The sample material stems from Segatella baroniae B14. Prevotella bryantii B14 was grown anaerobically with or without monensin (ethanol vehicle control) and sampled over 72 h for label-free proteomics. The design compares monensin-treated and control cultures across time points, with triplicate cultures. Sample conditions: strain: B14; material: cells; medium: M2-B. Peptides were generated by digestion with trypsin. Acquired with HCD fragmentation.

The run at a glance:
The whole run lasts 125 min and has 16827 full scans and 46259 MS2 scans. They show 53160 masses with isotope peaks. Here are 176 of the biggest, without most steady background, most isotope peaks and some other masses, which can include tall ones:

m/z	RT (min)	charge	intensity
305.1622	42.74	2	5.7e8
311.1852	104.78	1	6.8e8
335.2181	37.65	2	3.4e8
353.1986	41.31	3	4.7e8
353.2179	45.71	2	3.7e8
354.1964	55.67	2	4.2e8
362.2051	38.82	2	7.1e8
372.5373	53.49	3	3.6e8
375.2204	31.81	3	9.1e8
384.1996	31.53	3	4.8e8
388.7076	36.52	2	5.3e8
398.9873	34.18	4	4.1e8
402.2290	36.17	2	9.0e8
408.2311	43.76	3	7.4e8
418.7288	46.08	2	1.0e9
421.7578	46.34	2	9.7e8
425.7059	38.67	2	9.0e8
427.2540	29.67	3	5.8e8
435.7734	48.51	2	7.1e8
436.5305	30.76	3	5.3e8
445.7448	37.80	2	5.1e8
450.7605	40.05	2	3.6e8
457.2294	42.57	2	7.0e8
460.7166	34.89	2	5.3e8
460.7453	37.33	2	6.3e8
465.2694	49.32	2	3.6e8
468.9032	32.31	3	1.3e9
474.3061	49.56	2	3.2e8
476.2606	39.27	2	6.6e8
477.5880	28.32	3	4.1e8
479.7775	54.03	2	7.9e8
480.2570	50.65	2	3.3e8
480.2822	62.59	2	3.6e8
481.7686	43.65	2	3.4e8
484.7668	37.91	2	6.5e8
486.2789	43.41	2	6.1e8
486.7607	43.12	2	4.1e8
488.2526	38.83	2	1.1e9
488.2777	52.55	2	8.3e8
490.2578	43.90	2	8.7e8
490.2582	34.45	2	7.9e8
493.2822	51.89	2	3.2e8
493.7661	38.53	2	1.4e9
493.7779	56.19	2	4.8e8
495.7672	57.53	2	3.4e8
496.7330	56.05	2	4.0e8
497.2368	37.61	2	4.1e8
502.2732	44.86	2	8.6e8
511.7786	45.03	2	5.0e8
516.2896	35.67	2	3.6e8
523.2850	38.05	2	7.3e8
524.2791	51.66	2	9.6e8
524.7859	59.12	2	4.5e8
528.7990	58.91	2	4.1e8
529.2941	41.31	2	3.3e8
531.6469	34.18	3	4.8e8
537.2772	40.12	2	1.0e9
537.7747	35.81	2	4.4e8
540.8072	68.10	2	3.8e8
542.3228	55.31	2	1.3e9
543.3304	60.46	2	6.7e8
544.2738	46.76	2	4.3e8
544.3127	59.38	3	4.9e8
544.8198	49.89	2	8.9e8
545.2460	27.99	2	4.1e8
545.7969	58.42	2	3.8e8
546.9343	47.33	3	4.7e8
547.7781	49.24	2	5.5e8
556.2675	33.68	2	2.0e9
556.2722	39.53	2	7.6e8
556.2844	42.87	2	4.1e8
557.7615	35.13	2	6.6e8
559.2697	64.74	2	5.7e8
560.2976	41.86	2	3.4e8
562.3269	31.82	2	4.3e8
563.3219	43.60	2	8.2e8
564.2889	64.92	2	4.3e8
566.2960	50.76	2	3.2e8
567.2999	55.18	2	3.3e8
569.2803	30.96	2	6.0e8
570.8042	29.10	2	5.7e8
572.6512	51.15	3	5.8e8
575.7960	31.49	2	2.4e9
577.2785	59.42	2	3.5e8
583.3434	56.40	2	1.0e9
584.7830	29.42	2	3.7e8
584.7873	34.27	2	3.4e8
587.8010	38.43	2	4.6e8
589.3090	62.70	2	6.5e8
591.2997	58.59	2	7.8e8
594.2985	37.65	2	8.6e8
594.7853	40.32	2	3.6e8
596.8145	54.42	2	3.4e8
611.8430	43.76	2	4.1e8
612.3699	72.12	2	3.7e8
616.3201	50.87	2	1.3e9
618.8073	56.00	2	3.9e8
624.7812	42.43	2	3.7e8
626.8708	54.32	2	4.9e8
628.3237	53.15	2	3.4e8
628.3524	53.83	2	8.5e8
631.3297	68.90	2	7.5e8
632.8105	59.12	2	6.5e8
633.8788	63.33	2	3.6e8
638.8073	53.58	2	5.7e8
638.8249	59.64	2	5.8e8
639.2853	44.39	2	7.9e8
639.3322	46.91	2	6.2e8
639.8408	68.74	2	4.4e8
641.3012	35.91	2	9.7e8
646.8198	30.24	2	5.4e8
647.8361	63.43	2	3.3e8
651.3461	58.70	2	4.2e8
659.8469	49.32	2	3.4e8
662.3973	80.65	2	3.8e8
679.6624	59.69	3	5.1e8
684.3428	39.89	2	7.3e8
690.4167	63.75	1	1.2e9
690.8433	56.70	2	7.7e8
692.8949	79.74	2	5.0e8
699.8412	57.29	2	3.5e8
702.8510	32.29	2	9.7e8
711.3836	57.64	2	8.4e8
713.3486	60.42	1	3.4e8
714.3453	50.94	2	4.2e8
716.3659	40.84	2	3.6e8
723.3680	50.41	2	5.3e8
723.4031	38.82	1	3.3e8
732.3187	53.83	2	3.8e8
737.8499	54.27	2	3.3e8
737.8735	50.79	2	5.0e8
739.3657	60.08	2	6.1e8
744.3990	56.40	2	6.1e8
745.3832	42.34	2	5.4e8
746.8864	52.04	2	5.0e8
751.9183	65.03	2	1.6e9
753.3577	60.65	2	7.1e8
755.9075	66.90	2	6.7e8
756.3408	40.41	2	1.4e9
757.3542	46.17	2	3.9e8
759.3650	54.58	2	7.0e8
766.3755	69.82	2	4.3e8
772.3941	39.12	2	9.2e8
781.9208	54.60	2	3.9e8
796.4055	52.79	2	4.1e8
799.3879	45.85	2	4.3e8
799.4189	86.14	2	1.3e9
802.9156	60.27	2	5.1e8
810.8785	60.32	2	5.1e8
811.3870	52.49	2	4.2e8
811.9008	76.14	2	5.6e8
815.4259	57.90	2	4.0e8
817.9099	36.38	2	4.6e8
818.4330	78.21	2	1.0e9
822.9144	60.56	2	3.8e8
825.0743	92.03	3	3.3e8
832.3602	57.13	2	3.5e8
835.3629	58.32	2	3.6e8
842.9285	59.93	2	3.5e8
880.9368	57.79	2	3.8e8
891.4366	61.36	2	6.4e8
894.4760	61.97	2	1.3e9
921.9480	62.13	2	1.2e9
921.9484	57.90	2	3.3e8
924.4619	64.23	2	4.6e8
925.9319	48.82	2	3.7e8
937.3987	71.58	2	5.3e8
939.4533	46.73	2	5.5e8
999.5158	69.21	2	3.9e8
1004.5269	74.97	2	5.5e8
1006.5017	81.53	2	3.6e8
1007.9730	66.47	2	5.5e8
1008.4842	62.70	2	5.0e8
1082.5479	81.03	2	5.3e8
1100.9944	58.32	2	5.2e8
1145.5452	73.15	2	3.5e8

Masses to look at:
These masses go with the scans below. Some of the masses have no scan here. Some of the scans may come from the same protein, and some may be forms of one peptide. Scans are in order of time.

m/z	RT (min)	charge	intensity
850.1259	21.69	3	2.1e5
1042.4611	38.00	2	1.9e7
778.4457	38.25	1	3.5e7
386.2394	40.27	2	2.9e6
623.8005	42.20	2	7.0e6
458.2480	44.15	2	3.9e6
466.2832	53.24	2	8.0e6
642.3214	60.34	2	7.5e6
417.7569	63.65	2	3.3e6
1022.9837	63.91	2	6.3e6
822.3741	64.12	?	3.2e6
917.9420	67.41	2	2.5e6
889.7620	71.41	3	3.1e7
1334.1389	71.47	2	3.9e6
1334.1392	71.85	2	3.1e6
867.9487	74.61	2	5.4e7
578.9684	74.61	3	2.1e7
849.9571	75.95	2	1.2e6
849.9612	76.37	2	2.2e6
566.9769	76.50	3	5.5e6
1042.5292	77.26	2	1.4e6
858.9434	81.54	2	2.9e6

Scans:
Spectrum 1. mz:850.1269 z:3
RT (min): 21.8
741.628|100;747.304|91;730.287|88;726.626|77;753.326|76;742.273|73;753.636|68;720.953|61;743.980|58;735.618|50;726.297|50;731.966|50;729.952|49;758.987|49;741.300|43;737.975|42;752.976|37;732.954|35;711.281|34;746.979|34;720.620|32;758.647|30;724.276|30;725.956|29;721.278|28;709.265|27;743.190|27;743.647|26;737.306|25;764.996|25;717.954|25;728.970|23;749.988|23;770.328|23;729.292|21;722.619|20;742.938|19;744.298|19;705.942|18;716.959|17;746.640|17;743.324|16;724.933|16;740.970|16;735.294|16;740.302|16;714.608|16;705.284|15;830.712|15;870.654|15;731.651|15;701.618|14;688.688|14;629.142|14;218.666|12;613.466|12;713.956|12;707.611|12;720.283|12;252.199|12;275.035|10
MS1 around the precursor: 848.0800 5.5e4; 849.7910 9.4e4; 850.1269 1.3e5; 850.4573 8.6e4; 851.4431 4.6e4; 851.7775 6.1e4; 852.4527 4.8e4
What each peak is: no assignments
Leading candidate: none found

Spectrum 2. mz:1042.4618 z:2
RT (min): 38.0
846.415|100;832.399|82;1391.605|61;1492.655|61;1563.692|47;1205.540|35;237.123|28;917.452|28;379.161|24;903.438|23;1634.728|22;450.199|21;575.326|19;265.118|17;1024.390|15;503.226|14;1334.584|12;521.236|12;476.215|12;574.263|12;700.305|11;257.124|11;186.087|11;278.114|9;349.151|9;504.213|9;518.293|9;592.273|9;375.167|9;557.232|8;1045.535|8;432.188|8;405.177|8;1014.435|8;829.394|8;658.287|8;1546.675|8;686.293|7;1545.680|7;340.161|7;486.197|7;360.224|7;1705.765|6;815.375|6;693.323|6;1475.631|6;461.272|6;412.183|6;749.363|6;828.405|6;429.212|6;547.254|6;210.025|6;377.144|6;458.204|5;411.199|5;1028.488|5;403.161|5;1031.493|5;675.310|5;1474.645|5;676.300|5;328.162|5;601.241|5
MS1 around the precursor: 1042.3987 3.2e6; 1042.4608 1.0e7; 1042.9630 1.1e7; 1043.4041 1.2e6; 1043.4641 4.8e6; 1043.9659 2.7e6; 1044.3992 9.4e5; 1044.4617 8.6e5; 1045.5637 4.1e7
What each peak is: no assignments
Leading candidate: not identified

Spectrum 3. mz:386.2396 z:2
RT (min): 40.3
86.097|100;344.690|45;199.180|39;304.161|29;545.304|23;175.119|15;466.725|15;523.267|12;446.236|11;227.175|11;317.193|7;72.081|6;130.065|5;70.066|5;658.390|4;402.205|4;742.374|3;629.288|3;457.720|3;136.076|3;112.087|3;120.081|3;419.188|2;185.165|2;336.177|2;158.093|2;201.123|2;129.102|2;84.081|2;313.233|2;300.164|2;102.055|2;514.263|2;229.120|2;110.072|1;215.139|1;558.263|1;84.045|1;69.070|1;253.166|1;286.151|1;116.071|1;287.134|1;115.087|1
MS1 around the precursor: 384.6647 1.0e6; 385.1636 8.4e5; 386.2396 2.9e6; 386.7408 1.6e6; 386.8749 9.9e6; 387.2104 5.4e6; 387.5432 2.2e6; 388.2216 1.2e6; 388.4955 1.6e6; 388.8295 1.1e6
What each peak is:
175.119,y1 +R
317.193,y3 +AA
446.236,y4 +E
545.304,y5 +V
658.390,y6 +L
227.175,b2 +LL
158.093,y1-NH3
300.164,y3-NH3
199.180,a2
201.123,VE-CO internal
229.120,VE internal
72.081,imm. V
84.045,imm. E-H2O
86.097,imm. L/I
102.055,imm. E
112.087,imm. R-NH3
Leading candidate: LLVEAAR
Conf.: 0.99
Runners-up: n/a
Protein: Phosphoglucomutase/phosphomannomutase family protein (PBR_1984, D8DWF2, Segatella baroniae)

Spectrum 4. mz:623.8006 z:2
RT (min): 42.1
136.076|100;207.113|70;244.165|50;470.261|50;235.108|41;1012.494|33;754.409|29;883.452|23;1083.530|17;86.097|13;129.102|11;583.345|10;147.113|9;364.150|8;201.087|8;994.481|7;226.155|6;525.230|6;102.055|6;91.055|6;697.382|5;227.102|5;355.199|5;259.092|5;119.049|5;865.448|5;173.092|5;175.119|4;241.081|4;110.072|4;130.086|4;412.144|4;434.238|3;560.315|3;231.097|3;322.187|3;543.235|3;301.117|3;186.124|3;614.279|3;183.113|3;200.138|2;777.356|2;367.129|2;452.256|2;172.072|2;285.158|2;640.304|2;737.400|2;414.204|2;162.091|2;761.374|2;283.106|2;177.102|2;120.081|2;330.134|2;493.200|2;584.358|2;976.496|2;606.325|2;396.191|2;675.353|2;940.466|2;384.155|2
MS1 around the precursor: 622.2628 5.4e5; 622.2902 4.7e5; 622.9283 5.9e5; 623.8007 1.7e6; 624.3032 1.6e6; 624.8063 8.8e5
What each peak is:
147.113,y1 +K
244.165,y2 +P
470.261,y4 +PE
583.345,y5 +L
697.382,y6 +N
754.409,y7 +G
883.452,y8 +E
1012.494,y9 +E
1083.530,y10 +A
235.108,b2 +YA
364.150,b3 +E
129.102,y1-H2O
130.086,y1-NH3
226.155,y2-H2O
355.199,y3-H2O
865.448,y8-H2O
994.481,y9-H2O
207.113,a2
172.072,GN internal
173.092,AE-CO internal
201.087,AE internal
227.102,PE internal
231.097,EE-CO internal
241.081,EE-H2O internal
259.092,EE internal
285.158,GNL internal
86.097,imm. L/I
102.055,imm. E
136.076,imm. Y
Leading candidate: YAEEGNLPEPK
Conf.: 0.99
Runners-up: n/a
Protein: Phosphoglucomutase/phosphomannomutase family protein (PBR_1984, D8DWF2, Segatella baroniae)

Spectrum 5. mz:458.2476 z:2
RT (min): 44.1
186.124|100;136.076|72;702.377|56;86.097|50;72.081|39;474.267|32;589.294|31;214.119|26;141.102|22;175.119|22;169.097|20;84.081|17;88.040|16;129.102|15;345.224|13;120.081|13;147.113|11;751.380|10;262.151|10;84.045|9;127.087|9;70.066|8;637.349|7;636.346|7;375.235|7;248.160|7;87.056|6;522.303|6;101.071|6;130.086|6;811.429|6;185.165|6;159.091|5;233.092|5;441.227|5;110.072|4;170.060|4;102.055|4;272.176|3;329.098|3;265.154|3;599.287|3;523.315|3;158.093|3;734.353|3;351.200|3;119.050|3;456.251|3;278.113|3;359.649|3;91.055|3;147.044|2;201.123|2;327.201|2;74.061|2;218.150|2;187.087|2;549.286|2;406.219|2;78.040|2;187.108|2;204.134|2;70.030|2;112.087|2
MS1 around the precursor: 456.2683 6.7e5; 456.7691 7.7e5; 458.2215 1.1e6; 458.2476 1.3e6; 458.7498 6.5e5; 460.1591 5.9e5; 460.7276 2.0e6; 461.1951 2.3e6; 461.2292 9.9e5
What each peak is:
175.119,y1 +R
345.224,y3 +GI
474.267,y4 +E
589.294,y5 +D
702.377,y6 +I
214.119,b2 +NV
327.201,b3 +I
158.093,y1-NH3
456.251,y4-H2O
87.056,a1
186.124,a2
72.081,imm. V
84.045,imm. E-H2O
86.097,imm. L/I
88.040,imm. D
102.055,imm. E
112.087,imm. R-NH3
Leading candidate: NVIDEGIR
Conf.: 0.99
Runners-up: n/a
Protein: Phosphoglucomutase/phosphomannomutase family protein (PBR_1984, D8DWF2, Segatella baroniae)

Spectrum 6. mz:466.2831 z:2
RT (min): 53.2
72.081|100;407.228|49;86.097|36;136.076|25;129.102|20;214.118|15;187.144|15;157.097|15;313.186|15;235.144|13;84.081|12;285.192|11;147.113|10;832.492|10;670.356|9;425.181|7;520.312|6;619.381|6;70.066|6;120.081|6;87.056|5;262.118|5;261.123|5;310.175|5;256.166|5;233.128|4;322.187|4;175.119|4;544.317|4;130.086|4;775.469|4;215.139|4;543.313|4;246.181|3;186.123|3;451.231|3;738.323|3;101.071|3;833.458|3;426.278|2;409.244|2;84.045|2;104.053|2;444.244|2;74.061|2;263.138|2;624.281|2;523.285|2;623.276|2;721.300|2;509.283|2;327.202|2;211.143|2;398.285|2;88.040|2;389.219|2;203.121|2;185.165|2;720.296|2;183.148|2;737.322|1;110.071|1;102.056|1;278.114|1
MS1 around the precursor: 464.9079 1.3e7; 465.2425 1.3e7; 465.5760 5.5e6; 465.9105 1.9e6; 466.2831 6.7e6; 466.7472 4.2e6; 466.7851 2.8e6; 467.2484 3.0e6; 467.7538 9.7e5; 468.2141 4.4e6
What each peak is:
147.113,y1 +K
310.175,y2 +Y
407.228,y3 +P
520.312,y4 +I
619.381,y5 +V
775.469,y7 +GV
832.492,y8 +G
157.097,b2 +VG
214.118,b3 +G
313.186,b4 +V
130.086,y1-NH3
389.219,y3-H2O
129.102,a2
186.123,a3
285.192,a4
183.148,IP-CO internal
211.143,IP internal
233.128,PY-CO internal
256.166,GVV internal
261.123,PY internal
70.066,imm. P
72.081,imm. V
84.081,imm. K-NH3
86.097,imm. L/I
136.076,imm. Y
Leading candidate: VGGVVIPYK
Conf.: 0.99
Runners-up: n/a
Protein: Phosphoglucomutase/phosphomannomutase family protein (PBR_1984, D8DWF2, Segatella baroniae)
Looks chimeric with: KTVDVLNGDEFR/3 at m/z 464.91, with y1 175.119, y2 322.187, b4 444.244, y3 451.231, b5 543.313, y5 623.276, y6 737.322

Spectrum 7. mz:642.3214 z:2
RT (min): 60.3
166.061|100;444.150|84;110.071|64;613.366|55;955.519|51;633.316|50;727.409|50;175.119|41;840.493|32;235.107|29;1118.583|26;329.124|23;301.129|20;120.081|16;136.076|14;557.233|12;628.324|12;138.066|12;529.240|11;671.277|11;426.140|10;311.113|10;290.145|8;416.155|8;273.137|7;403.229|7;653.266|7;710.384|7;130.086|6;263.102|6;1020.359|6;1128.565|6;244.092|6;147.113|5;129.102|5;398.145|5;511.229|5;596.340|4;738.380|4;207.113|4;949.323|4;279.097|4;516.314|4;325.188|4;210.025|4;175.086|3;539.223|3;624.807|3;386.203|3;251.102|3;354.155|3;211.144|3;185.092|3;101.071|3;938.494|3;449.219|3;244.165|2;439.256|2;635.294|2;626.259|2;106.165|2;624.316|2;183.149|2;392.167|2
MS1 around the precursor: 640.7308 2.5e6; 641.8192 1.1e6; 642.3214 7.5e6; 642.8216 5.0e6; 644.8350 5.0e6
What each peak is:
175.119,y1 +R
290.145,y2 +D
403.229,y3 +I
516.314,y4 +I
613.366,y5 +P
727.409,y6 +N
840.493,y7 +I
955.519,y8 +D
1118.583,y9 +Y
166.061,b1 +[+27.9949]-H
329.124,b2 +Y
444.150,b3 +D
557.233,b4 +I
671.277,b5 +N
386.203,y3-NH3
596.340,y5-NH3
710.384,y6-NH3
938.494,y8-NH3
311.113,b2-H2O
426.140,b3-H2O
539.223,b4-H2O
653.266,b5-H2O
138.066,a1
301.129,a2
416.155,a3
529.240,a4
633.316,precursor-H2O^2
183.149,PI-CO internal
211.144,PI internal
251.102,YD-CO internal
279.097,YD internal
325.188,INP internal
439.256,PIID internal
110.071,imm. H
136.076,imm. Y
Leading candidate: [+27.9949]-HYDINPIIDR
Conf.: 0.90
Runners-up: n/a
Protein: 2-dehydro-3-deoxygluconokinase (PBR_1316, D8DWR0, Segatella baroniae)

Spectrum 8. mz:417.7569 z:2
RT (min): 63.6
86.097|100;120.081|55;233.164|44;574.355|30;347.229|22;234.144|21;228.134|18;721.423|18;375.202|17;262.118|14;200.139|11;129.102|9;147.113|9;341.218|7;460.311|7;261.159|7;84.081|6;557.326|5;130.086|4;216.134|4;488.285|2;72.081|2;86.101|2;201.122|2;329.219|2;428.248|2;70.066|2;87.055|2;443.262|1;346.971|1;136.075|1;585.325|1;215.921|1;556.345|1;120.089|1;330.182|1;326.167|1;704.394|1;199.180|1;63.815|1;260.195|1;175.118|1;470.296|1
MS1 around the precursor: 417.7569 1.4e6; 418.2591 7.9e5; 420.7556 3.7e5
What each peak is:
147.113,y1 +K
234.144,y2 +S
347.229,y3 +L
460.311,y4 +I
574.355,y5 +N
721.423,y6 +F
261.159,b2 +LF
375.202,b3 +N
488.285,b4 +I
129.102,y1-H2O
130.086,y1-NH3
216.134,y2-H2O
329.219,y3-H2O
556.345,y5-H2O
557.326,y5-NH3
704.394,y6-NH3
233.164,a2
200.139,NI-CO internal
201.122,LS internal
228.134,NI internal
262.118,FN internal
341.218,NIL internal
428.248,NILS internal
84.081,imm. K-NH3
86.097,imm. L/I
87.055,imm. N
120.081,imm. F
Leading candidate: LFNILSK
Conf.: 0.99
Runners-up: n/a
Protein: Phosphoglucomutase/phosphomannomutase family protein (PBR_1984, D8DWF2, Segatella baroniae)

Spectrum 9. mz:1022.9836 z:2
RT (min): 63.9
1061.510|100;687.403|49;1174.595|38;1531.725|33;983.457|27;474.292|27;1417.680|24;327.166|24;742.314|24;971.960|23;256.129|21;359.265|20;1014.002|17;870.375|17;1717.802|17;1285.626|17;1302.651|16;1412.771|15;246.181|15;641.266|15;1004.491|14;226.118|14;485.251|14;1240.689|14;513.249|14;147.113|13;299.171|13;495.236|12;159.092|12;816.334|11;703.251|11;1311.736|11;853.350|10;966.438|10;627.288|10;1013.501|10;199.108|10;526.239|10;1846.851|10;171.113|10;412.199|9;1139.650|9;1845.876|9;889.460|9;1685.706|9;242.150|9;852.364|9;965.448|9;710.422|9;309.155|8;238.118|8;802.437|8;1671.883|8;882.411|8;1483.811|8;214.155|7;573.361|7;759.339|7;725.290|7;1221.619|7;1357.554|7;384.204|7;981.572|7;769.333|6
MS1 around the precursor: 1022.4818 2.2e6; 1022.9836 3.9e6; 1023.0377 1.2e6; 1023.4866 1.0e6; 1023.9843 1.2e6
What each peak is: no assignments
Leading candidate: none found

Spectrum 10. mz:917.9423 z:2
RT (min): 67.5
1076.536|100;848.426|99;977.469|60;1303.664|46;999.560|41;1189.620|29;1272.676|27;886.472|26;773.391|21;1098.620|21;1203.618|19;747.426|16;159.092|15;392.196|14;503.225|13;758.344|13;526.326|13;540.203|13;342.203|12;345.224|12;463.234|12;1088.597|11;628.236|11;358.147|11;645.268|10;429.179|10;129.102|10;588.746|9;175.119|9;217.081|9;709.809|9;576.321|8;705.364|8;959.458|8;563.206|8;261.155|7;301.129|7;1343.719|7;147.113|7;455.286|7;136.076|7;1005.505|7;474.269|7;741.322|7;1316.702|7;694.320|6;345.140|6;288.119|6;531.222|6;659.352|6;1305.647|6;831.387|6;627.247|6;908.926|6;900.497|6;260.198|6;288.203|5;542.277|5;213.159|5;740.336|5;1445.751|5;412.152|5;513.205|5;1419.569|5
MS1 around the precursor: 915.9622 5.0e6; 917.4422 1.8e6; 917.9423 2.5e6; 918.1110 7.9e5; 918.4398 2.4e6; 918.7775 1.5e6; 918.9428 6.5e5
What each peak is:
175.119,y1 +R
288.203,y2 +I
345.224,y3 +G
474.269,y4 +E
848.426,y7 +PNY
977.469,y8 +E
1076.536,y9 +V
1189.620,y10 +I
1303.664,y11 +N
217.081,b2 +SE
288.119,b3 +A
345.140,b4 +G
531.222,b5 +W
645.268,b6 +N
758.344,b7 +I
959.458,y8-H2O
513.205,b5-H2O
627.247,b6-H2O
628.236,b6-NH3
740.336,b7-H2O
741.322,b7-NH3
503.225,a5
908.926,precursor-NH3^2
213.159,IV internal
301.129,WN internal
342.203,IVE internal
136.076,imm. Y
159.092,imm. W
Leading candidate: SEAGWNIVEPNYEGIR as its M+1 isotope
Conf.: 0.99
Runners-up: n/a
Protein: Phosphoglucomutase/phosphomannomutase family protein (PBR_1984, D8DWF2, Segatella baroniae)

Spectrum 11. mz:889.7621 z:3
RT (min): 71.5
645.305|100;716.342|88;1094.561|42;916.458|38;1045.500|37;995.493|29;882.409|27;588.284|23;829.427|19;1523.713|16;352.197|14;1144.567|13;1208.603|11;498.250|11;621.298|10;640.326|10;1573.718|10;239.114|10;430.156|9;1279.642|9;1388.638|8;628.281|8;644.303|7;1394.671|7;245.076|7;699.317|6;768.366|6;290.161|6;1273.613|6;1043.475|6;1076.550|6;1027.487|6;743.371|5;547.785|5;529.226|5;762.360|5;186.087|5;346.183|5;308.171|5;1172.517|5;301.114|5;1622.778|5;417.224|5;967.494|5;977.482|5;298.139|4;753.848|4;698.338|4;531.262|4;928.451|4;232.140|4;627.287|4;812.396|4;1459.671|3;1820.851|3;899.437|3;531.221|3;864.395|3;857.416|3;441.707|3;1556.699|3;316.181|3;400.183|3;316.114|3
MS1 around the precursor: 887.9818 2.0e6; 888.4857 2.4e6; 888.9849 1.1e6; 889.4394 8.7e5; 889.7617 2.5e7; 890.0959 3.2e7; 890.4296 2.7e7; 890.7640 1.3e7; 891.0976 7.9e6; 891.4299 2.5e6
What each peak is:
232.140,y2 +GR
346.183,y3 +N
417.224,y4 +A
531.262,y5 +N
588.284,y6 +G
645.305,y7 +G
716.342,y8 +A
829.427,y9 +L
916.458,y10 +S
1045.500,y11 +E
1144.567,y12 +V
1273.613,y13 +E
1388.638,y14 +D
1459.671,y15 +A
1573.718,y16 +N
239.114,b2 +HT
352.197,b3 +I
621.298,b6 +PGD
768.366,b7 +F
882.409,b8 +N
441.707,b8^2
995.493,b9 +L
498.250,b9^2
1094.561,b10 +V
547.785,b10^2
1208.603,b11 +N
1279.642,b12 +A
640.326,b12^2
1394.671,b13 +D
1523.713,b14 +E
762.360,b14^2
1622.778,b15 +V
628.281,y7-NH3
699.317,y8-NH3
812.396,y9-NH3
899.437,y10-NH3
1027.487,y11-H2O
1556.699,y16-NH3
864.395,b8-H2O
977.482,b9-H2O
1076.550,b10-H2O
753.848,b14-NH3^2
1820.851,b17-H2O
967.494,a9
186.087,NA internal
245.076,DE internal
301.114,NAD internal
316.114,ADE internal
400.183,VNAD internal
430.156,NADE internal
531.221,PGDFN internal
644.303,PGDFNL internal
Leading candidate: HTIPGDFNLVNADEVESLAGGNANGR
Conf.: 0.99
Runners-up: n/a
Protein: 2-dehydro-3-deoxygluconokinase (PBR_1316, D8DWR0, Segatella baroniae)

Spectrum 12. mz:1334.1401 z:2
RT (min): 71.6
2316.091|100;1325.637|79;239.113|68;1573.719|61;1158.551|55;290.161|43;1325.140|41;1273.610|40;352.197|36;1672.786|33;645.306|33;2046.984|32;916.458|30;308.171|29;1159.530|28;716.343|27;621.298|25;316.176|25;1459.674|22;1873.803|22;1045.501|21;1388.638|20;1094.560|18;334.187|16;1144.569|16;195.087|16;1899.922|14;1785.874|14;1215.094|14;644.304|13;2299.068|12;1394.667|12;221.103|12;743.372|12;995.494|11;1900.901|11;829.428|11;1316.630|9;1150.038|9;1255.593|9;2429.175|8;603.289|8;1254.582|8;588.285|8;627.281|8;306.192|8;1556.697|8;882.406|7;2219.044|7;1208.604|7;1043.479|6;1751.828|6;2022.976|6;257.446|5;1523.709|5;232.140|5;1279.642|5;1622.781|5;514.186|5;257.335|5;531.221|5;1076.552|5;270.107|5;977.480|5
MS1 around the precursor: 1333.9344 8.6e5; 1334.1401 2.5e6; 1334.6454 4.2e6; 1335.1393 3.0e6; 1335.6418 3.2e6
Same neutral mass as scan 11, at another charge and at about the same time. Recurring here: scan 11's y9, y10, y11, y12, y13, y14, y15 and y16.
What each peak is:
232.140,y2 +GR
588.285,y6
645.306,y7 +G
716.343,y8 +A
829.428,y9 +L
916.458,y10 +S
1045.501,y11 +E
1144.569,y12 +V
1273.610,y13 +E
1388.638,y14 +D
1459.674,y15 +A
1573.719,y16 +N
1672.786,y17 +V
1785.874,y18 +L
1899.922,y19 +N
2046.984,y20 +F
2219.044,y22 +GD
2316.091,y23 +P
1158.551,y23^2
2429.175,y24 +I
1215.094,y24^2
239.113,b2 +HT
352.197,b3 +I
621.298,b6 +PGD
882.406,b8 +FN
995.494,b9 +L
1094.560,b10 +V
1208.604,b11 +N
1279.642,b12 +A
1394.667,b13 +D
1523.709,b14 +E
1622.781,b15 +V
1751.828,b16 +E
2022.976,b19 +SLA
1255.593,y13-H2O
1556.697,y16-NH3
2299.068,y23-NH3
1150.038,y23-NH3^2
221.103,b2-H2O
334.187,b3-H2O
603.289,b6-H2O
977.480,b9-H2O
1076.552,b10-H2O
1325.140,precursor-H2O^2
1325.637,precursor-NH3^2
270.107,PGD internal
531.221,PGDFN internal
644.304,PGDFNL internal
Leading candidate: HTIPGDFNLVNADEVESLAGGNANGR
Conf.: 0.99
Runners-up: n/a
Protein: 2-dehydro-3-deoxygluconokinase (PBR_1316, D8DWR0, Segatella baroniae)

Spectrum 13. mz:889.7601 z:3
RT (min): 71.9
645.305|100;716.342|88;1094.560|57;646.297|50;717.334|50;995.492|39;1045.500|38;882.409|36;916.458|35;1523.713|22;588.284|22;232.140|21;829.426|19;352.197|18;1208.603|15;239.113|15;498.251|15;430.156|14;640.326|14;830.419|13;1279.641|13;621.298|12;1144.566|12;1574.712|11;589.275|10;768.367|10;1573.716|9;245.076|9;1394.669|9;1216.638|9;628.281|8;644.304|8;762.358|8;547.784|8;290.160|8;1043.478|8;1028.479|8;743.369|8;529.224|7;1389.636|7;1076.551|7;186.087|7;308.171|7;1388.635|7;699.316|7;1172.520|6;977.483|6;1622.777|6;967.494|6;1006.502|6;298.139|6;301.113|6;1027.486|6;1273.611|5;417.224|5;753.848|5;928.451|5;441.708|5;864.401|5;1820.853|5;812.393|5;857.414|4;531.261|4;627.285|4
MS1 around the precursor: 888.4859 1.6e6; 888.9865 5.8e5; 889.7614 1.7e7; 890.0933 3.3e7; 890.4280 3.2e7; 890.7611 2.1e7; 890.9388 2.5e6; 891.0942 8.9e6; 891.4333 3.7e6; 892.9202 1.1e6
The same precursor as scan 11 and at about the same time. Recurring here: scan 11's y8, y9, y10, y11, y12, y13, y14 and y16.
What each peak is:
232.140,y2 +GR
417.224,y4 +AN
531.261,y5 +N
588.284,y6 +G
645.305,y7 +G
716.342,y8 +A
829.426,y9 +L
916.458,y10 +S
1045.500,y11 +E
1144.566,y12 +V
1273.611,y13 +E
1388.635,y14 +D
1573.716,y16 +NA
239.113,b2 +HT
352.197,b3 +I
621.298,b6 +PGD
768.367,b7 +F
882.409,b8 +N
441.708,b8^2
995.492,b9 +L
498.251,b9^2
1094.560,b10 +V
547.784,b10^2
1208.603,b11 +N
1279.641,b12 +A
640.326,b12^2
1394.669,b13 +D
1523.713,b14 +E
762.358,b14^2
1622.777,b15 +V
628.281,y7-NH3
699.316,y8-NH3
812.393,y9-NH3
1027.486,y11-H2O
1028.479,y11-NH3
864.401,b8-H2O
977.483,b9-H2O
1076.551,b10-H2O
753.848,b14-NH3^2
1820.853,b17-H2O
967.494,a9
186.087,NA internal
245.076,DE internal
301.113,NAD internal
430.156,NADE internal
644.304,PGDFNL internal
1389.636,y14 iso1
1574.712,y16 iso1
Leading candidate: HTIPGDFNLVNADEVESLAGGNANGR
Conf.: 0.99
Runners-up: n/a
Protein: 2-dehydro-3-deoxygluconokinase (PBR_1316, D8DWR0, Segatella baroniae)

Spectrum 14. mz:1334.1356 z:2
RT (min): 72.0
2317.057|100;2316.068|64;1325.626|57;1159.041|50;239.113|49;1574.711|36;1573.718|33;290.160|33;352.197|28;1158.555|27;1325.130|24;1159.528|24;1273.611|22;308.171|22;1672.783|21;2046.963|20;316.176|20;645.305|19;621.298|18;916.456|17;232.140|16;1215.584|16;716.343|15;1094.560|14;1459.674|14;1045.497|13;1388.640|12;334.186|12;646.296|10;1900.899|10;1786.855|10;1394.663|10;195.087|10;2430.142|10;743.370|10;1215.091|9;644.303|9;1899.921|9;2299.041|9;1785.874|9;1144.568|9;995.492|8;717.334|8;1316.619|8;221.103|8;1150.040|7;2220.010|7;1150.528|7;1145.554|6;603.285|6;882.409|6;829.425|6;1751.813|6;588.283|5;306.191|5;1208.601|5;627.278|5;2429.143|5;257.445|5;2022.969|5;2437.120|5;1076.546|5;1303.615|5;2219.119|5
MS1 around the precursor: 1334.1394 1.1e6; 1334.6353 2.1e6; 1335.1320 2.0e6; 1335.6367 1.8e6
Same neutral mass as scan 13, in a different charge state and at about the same time. The peaks in common include scan 13's y8, y9, y10, y11, y12, y13, y14 and y16.
What each peak is:
232.140,y2 +GR
588.283,y6
645.305,y7 +G
716.343,y8 +A
829.425,y9 +L
916.456,y10 +S
1045.497,y11 +E
1144.568,y12 +V
1273.611,y13 +E
1388.640,y14 +D
1459.674,y15 +A
1573.718,y16 +N
1672.783,y17 +V
1785.874,y18 +L
1899.921,y19 +N
2046.963,y20 +F
2316.068,y23 +PGD
2429.143,y24 +I
1215.091,y24^2
239.113,b2 +HT
352.197,b3 +I
621.298,b6 +PGD
882.409,b8 +FN
995.492,b9 +L
1094.560,b10 +V
1208.601,b11 +N
1394.663,b13 +AD
1751.813,b16 +EVE
2022.969,b19 +SLA
2299.041,y23-NH3
1150.040,y23-NH3^2
221.103,b2-H2O
334.186,b3-H2O
603.285,b6-H2O
1076.546,b10-H2O
1325.130,precursor-H2O^2
1325.626,precursor-NH3^2
644.303,PGDFNL internal
1215.584,y24^2 iso1
1574.711,y16 iso1
2317.057,y23 iso1
2430.142,y24 iso1
Leading candidate: HTIPGDFNLVNADEVESLAGGNANGR
Conf.: 0.99
Runners-up: n/a
Protein: 2-dehydro-3-deoxygluconokinase (PBR_1316, D8DWR0, Segatella baroniae)

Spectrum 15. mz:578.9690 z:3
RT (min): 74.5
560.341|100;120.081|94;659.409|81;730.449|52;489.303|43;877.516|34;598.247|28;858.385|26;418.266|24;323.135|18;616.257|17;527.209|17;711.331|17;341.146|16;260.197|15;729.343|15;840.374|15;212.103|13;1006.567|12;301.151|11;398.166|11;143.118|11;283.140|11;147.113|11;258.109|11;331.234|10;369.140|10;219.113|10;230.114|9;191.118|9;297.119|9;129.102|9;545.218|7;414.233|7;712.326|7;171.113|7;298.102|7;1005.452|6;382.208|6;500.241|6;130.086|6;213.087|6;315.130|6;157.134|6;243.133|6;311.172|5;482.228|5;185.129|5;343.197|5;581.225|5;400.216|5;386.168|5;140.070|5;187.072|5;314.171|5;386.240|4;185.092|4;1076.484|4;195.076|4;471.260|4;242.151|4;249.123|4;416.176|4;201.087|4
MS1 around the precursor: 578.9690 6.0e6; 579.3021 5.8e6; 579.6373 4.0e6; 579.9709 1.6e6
What each peak is:
147.113,y1 +K
260.197,y2 +L
331.234,y3 +A
418.266,y4 +S
489.303,y5 +A
560.341,y6 +A
659.409,y7 +V
730.449,y8 +A
877.516,y9 +F
1006.567,y10 +E
416.176,b4
545.218,b5 +E
616.257,b6 +A
729.343,b7 +L
858.385,b8 +E
1005.452,b9 +F
1076.484,b10 +A
129.102,y1-H2O
130.086,y1-NH3
213.087,b2-H2O
341.146,b3-H2O
398.166,b4-H2O
527.209,b5-H2O
598.247,b6-H2O
711.331,b7-H2O
840.374,b8-H2O
143.118,AV-CO internal
157.134,AL-CO internal
171.113,AV internal
185.129,AL internal
187.072,GE internal
191.118,FA-CO internal
201.087,EA internal
212.103,TQ-H2O internal
219.113,FA internal
230.114,TQ internal
242.151,AVA internal
243.133,LE internal
258.109,GEA internal
297.119,QGE-H2O internal
301.151,AASA internal
314.171,EAL internal
315.130,QGE internal
343.197,ASAL internal
386.168,QGEA internal
120.081,imm. F
Leading candidate: ETQGEALEFAVAASALK
Conf.: 0.99
Runners-up: n/a
Protein: 2-dehydro-3-deoxygluconokinase (PBR_1316, D8DWR0, Segatella baroniae)

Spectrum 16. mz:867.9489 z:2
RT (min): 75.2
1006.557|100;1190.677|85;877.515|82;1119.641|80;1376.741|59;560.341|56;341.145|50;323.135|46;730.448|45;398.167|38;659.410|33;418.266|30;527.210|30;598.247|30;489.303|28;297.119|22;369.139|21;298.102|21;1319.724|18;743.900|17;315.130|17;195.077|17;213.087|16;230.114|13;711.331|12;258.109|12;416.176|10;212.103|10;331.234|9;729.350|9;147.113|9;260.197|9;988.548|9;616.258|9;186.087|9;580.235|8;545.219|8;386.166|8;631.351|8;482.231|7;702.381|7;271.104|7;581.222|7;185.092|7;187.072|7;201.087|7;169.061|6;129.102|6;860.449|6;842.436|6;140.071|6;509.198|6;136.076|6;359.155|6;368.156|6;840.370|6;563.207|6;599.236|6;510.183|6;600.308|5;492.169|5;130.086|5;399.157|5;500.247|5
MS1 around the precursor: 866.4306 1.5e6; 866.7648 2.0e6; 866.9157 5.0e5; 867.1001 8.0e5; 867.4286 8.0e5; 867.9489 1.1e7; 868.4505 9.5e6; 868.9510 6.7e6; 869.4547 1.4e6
The same neutral mass as scan 15, in a different charge state. Shared peaks include that scan's y3, y4, y5, y6, y7, y8, y9 and y10.
What each peak is:
147.113,y1 +K
260.197,y2 +L
331.234,y3 +A
418.266,y4 +S
489.303,y5 +A
560.341,y6 +A
659.410,y7 +V
730.448,y8 +A
877.515,y9 +F
1006.557,y10 +E
1119.641,y11 +L
1190.677,y12 +A
1319.724,y13 +E
1376.741,y14 +G
359.155,b3 +ETQ
416.176,b4 +G
545.219,b5 +E
616.258,b6 +A
129.102,y1-H2O
130.086,y1-NH3
988.548,y10-H2O
743.900,y15-H2O^2
213.087,b2-H2O
341.145,b3-H2O
398.167,b4-H2O
527.210,b5-H2O
598.247,b6-H2O
599.236,b6-NH3
711.331,b7-H2O
840.370,b8-H2O
169.061,GE-H2O internal
186.087,QG internal
187.072,GE internal
201.087,EA internal
212.103,TQ-H2O internal
230.114,TQ internal
258.109,GEA internal
297.119,QGE-H2O internal
315.130,QGE internal
386.166,QGEA internal
Leading candidate: ETQGEALEFAVAASALK
Conf.: 0.99
Runners-up: n/a
Protein: 2-dehydro-3-deoxygluconokinase (PBR_1316, D8DWR0, Segatella baroniae)

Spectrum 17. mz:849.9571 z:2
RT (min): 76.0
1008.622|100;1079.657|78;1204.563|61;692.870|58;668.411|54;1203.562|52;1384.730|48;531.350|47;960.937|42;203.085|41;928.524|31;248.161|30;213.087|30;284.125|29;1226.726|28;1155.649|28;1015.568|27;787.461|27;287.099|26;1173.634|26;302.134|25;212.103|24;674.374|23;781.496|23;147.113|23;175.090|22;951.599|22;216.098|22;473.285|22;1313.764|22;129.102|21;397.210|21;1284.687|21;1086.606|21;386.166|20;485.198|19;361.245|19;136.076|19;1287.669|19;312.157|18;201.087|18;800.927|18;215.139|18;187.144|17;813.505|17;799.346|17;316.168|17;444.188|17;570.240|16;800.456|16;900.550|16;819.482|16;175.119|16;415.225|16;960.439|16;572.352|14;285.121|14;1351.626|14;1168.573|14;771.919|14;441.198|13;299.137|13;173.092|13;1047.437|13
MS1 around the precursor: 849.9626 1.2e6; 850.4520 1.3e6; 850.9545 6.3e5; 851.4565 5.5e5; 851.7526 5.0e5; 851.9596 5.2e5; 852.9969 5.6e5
What each peak is:
147.113,y1 +K
248.161,y2 +T
361.245,y3 +L
531.350,y5 +GL
668.411,y6 +H
781.496,y7 +I
951.599,y9 +GL
1008.622,y10 +G
1079.657,y11 +A
1226.726,y12 +F
1313.764,y13 +S
771.919,y16^2 +GGD
386.166,b5
1168.573,b13
129.102,a2
287.099,GGGD internal
Leading candidate: VGGGDSFAGGLIHGLLTK
Conf.: 0.90
Runners-up: n/a
Protein: 2-dehydro-3-deoxygluconokinase (PBR_1316, D8DWR0, Segatella baroniae)

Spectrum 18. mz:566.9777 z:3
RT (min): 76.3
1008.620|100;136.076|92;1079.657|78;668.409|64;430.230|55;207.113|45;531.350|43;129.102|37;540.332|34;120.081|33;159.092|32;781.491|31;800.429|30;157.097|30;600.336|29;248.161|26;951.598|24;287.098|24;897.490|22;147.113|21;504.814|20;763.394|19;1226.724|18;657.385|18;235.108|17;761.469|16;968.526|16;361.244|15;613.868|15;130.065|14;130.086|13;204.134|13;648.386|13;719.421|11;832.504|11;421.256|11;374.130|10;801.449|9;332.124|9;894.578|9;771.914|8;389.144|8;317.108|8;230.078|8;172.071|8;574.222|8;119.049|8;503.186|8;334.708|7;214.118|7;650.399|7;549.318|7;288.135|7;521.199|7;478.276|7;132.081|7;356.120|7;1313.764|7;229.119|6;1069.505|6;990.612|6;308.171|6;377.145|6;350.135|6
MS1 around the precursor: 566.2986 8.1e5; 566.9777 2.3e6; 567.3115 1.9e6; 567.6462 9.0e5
Same neutral mass as scan 17, at another charge and at about the same time. Recurring here: scan 17's y6, y7, y9, y10, y11, y12, y13 and y16^2.
What each peak is:
147.113,y1 +K
248.161,y2 +T
361.244,y3 +L
531.350,y5 +GL
668.409,y6 +H
334.708,y6^2
781.491,y7 +I
894.578,y8 +L
951.598,y9 +G
1008.620,y10 +G
504.814,y10^2
1079.657,y11 +A
540.332,y11^2
1226.724,y12 +F
613.868,y12^2
1313.764,y13 +S
657.385,y13^2
771.914,y16^2 +GGD
800.429,y17^2 +G
157.097,b2 +VG
214.118,b3 +G
130.086,y1-NH3
650.399,y6-H2O
990.612,y10-H2O
129.102,a2
172.071,GGG internal
207.113,SF-CO internal
230.078,GGD internal
235.108,SF internal
287.098,GGGD internal
308.171,IHG internal
317.108,GGDS internal
332.124,DSF-H2O internal
350.135,DSF internal
421.256,GLIH internal
120.081,imm. F
Leading candidate: VGGGDSFAGGLIHGLLTK
Conf.: 0.99
Runners-up: n/a
Protein: 2-dehydro-3-deoxygluconokinase (PBR_1316, D8DWR0, Segatella baroniae)

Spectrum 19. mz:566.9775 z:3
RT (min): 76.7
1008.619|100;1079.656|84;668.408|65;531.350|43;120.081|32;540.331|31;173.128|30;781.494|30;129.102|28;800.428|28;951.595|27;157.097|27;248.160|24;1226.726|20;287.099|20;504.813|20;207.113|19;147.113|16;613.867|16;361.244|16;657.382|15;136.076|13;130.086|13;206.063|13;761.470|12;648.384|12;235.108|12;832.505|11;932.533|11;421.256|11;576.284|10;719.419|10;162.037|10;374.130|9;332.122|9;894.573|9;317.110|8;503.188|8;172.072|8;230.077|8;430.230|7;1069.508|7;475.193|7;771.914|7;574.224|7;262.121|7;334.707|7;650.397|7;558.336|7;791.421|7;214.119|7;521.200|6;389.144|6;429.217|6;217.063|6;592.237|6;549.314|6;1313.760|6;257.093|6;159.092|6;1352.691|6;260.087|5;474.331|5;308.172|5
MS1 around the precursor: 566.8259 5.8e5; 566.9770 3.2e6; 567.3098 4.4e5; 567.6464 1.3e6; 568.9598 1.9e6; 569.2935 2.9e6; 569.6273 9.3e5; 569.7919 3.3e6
Same precursor as scan 18 and at about the same time. Recurring here: that scan's y11, y11^2, y12, y12^2, y13, y13^2, y16^2 and y17^2.
What each peak is:
147.113,y1 +K
248.160,y2 +T
361.244,y3 +L
474.331,y4 +L
531.350,y5 +G
668.408,y6 +H
334.707,y6^2
781.494,y7 +I
894.573,y8 +L
951.595,y9 +G
1008.619,y10 +G
504.813,y10^2
1079.656,y11 +A
540.331,y11^2
1226.726,y12 +F
613.867,y12^2
1313.760,y13 +S
657.382,y13^2
771.914,y16^2 +GGD
800.428,y17^2 +G
157.097,b2 +VG
214.119,b3 +G
130.086,y1-NH3
650.397,y6-H2O
791.421,y17-H2O^2
129.102,a2
172.072,GGG internal
207.113,SF-CO internal
230.077,GGD internal
235.108,SF internal
260.087,GDS internal
287.099,GGGD internal
308.172,IHG internal
317.110,GGDS internal
421.256,GLIH internal
120.081,imm. F
Leading candidate: VGGGDSFAGGLIHGLLTK
Conf.: 0.99
Runners-up: n/a
Protein: 2-dehydro-3-deoxygluconokinase (PBR_1316, D8DWR0, Segatella baroniae)

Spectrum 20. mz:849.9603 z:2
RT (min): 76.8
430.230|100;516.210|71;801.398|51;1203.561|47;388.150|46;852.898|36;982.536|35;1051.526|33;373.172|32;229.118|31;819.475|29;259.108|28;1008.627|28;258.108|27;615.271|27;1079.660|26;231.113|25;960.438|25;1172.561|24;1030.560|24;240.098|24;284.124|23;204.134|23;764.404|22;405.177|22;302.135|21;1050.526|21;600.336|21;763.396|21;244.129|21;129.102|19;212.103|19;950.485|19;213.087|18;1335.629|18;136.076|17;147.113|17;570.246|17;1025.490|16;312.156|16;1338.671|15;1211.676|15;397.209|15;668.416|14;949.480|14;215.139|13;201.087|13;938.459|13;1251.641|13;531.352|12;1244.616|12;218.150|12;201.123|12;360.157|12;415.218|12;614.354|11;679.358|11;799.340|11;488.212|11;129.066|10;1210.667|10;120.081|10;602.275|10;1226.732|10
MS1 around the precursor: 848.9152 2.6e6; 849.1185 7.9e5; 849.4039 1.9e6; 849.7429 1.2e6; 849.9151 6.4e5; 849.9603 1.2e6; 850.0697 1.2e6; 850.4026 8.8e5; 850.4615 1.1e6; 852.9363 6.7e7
Same neutral mass as scan 19, in a different charge state and at about the same time. Shared peaks include that scan's y1, y5, y6, y10, y11 and y12.
What each peak is:
147.113,y1 +K
531.352,y5
668.416,y6 +H
1008.627,y10
1079.660,y11 +A
1226.732,y12 +F
1338.671,b15
763.396,y16-NH3^2
129.102,a2
120.081,imm. F
Leading candidate: VGGGDSFAGGLIHGLLTK
Conf.: 0.90
Runners-up: n/a
Protein: 2-dehydro-3-deoxygluconokinase (PBR_1316, D8DWR0, Segatella baroniae)
Looks chimeric with: IDMSSITWYGLPEGK/2 at m/z 848.91, with y2 204.134, b2 229.118, b3 360.157, y4 430.230, y6 600.336, y8 949.480, y9 1050.526

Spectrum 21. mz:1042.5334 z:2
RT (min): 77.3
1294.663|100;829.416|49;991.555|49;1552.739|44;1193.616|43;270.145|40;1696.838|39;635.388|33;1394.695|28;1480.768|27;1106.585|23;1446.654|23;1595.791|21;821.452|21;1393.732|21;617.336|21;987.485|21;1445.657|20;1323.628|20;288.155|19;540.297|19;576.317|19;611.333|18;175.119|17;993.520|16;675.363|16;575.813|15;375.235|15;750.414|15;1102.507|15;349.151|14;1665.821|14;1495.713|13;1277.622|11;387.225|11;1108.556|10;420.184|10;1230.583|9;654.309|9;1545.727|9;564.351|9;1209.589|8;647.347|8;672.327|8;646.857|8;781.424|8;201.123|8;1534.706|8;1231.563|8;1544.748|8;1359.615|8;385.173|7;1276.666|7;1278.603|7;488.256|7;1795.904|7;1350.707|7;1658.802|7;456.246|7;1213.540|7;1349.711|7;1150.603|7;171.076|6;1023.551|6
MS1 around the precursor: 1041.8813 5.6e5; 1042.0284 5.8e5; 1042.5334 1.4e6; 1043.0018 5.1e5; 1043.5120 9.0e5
What each peak is:
175.119,y1 +R
375.235,y3 +TV
635.388,y5 +FI
750.414,y6 +D
821.452,y7 +A
991.555,y9 +GL
1106.585,y10 +D
1193.616,y11 +S
1294.663,y12 +T
1393.732,y13 +V
1480.768,y14 +S
1595.791,y15 +D
1696.838,y16 +T
1795.904,y17 +V
288.155,b3 +STV
387.225,b4 +V
171.076,b2-H2O
270.145,b3-H2O
672.327,b7-H2O
201.123,TV internal
Leading candidate: STVVTDSVTSDGLADFITVR as its M+1 isotope
Conf.: 0.99
Runners-up: n/a
Protein: Phosphoglucomutase/phosphomannomutase family protein (PBR_1984, D8DWF2, Segatella baroniae)

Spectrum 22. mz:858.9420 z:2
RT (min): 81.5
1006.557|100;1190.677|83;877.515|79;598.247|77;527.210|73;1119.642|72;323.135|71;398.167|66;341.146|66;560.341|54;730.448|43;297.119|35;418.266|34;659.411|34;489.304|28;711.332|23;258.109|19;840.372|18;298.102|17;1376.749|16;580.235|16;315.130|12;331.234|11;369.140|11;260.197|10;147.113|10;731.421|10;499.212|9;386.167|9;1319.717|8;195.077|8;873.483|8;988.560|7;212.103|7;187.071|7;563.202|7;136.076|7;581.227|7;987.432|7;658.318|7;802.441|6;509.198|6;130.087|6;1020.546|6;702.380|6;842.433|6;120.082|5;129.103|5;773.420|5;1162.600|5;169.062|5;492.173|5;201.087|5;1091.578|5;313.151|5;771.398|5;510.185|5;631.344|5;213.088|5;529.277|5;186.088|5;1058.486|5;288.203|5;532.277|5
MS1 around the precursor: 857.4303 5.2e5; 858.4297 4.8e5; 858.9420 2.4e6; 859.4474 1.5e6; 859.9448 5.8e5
Against scan 16, this peptide measures about 18.01 Da lighter. Recurring here: that scan's y7, y8, y9, y10, y11, y12, y13 and y14. Shifted by that mass: that scan's b3 to 341.146, b4 to 398.167, b5 to 527.210, b6 to 598.247.
What each peak is:
147.113,y1 +K
260.197,y2 +L
331.234,y3 +A
418.266,y4 +S
489.304,y5 +A
560.341,y6 +A
659.411,y7 +V
730.448,y8 +A
877.515,y9 +F
1006.557,y10 +E
1119.642,y11 +L
1190.677,y12 +A
1319.717,y13 +E
1376.749,y14 +G
213.088,b2 +ET[-18.0106]
341.146,b3 +Q
398.167,b4 +G
527.210,b5 +E
598.247,b6 +A
711.332,b7 +L
840.372,b8 +E
1058.486,b10 +FA
129.103,y1-H2O
130.087,y1-NH3
195.077,b2-H2O
323.135,b3-H2O
509.198,b5-H2O
510.185,b5-NH3
580.235,b6-H2O
313.151,a3
499.212,a5
169.062,GE-H2O internal
186.088,QG internal
187.071,GE internal
201.087,EA internal
212.103,T[-18.0106]Q internal
258.109,GEA internal
297.119,QGE-H2O internal
315.130,QGE internal
386.167,QGEA internal
120.082,imm. F
Leading candidate: ET[-18.0106]QGEALEFAVAASALK
Conf.: 0.60
Runners-up: E[-18.0106]TQGEALEFAVAASALK (0.30)
The site of the modification is ambiguous.
Protein: 2-dehydro-3-deoxygluconokinase (PBR_1316, D8DWR0, Segatella baroniae)

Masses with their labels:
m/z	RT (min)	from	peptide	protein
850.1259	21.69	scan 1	unassigned	-
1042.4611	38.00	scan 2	unassigned	-
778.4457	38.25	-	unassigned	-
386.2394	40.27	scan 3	LLVEAAR	Phosphoglucomutase/phosphomannomutase family protein (D8DWF2)
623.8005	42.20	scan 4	YAEEGNLPEPK	Phosphoglucomutase/phosphomannomutase family protein (D8DWF2)
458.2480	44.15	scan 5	NVIDEGIR	Phosphoglucomutase/phosphomannomutase family protein (D8DWF2)
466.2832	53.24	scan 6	VGGVVIPYK	Phosphoglucomutase/phosphomannomutase family protein (D8DWF2)
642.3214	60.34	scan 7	[+27.9949]-HYDINPIIDR	2-dehydro-3-deoxygluconokinase (D8DWR0)
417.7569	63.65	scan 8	LFNILSK	Phosphoglucomutase/phosphomannomutase family protein (D8DWF2)
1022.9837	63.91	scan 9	unassigned	-
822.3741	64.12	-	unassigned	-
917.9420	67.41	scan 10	SEAGWNIVEPNYEGIR as its M+1 isotope	Phosphoglucomutase/phosphomannomutase family protein (D8DWF2)
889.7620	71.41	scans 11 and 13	HTIPGDFNLVNADEVESLAGGNANGR	2-dehydro-3-deoxygluconokinase (D8DWR0)
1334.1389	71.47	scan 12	HTIPGDFNLVNADEVESLAGGNANGR	2-dehydro-3-deoxygluconokinase (D8DWR0)
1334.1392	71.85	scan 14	HTIPGDFNLVNADEVESLAGGNANGR	2-dehydro-3-deoxygluconokinase (D8DWR0)
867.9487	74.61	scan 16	ETQGEALEFAVAASALK	2-dehydro-3-deoxygluconokinase (D8DWR0)
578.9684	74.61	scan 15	ETQGEALEFAVAASALK	2-dehydro-3-deoxygluconokinase (D8DWR0)
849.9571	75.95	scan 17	VGGGDSFAGGLIHGLLTK	2-dehydro-3-deoxygluconokinase (D8DWR0)
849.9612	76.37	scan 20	VGGGDSFAGGLIHGLLTK	2-dehydro-3-deoxygluconokinase (D8DWR0)
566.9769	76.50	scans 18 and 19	VGGGDSFAGGLIHGLLTK	2-dehydro-3-deoxygluconokinase (D8DWR0)
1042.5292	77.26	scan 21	STVVTDSVTSDGLADFITVR as its M+1 isotope	Phosphoglucomutase/phosphomannomutase family protein (D8DWF2)
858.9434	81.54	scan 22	ET[-18.0106]QGEALEFAVAASALK (site uncertain)	2-dehydro-3-deoxygluconokinase (D8DWR0)

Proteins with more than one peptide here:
- Scans 3, 4, 5, 6, 8, 10 and 21: 7 peptides of Phosphoglucomutase/phosphomannomutase family protein (PBR_1984, D8DWF2, Segatella baroniae). These scans cover residues 142-161, 292-311, 324-331, 367-373, 423-438 and 480-486 of its 492 residues.
- Scans 7, 11, 12, 13, 14, 15, 16, 17, 18, 19, 20 and 22: 4 peptides of 2-dehydro-3-deoxygluconokinase (PBR_1316, D8DWR0, Segatella baroniae). These scans cover residues 267-337 of its 340 residues.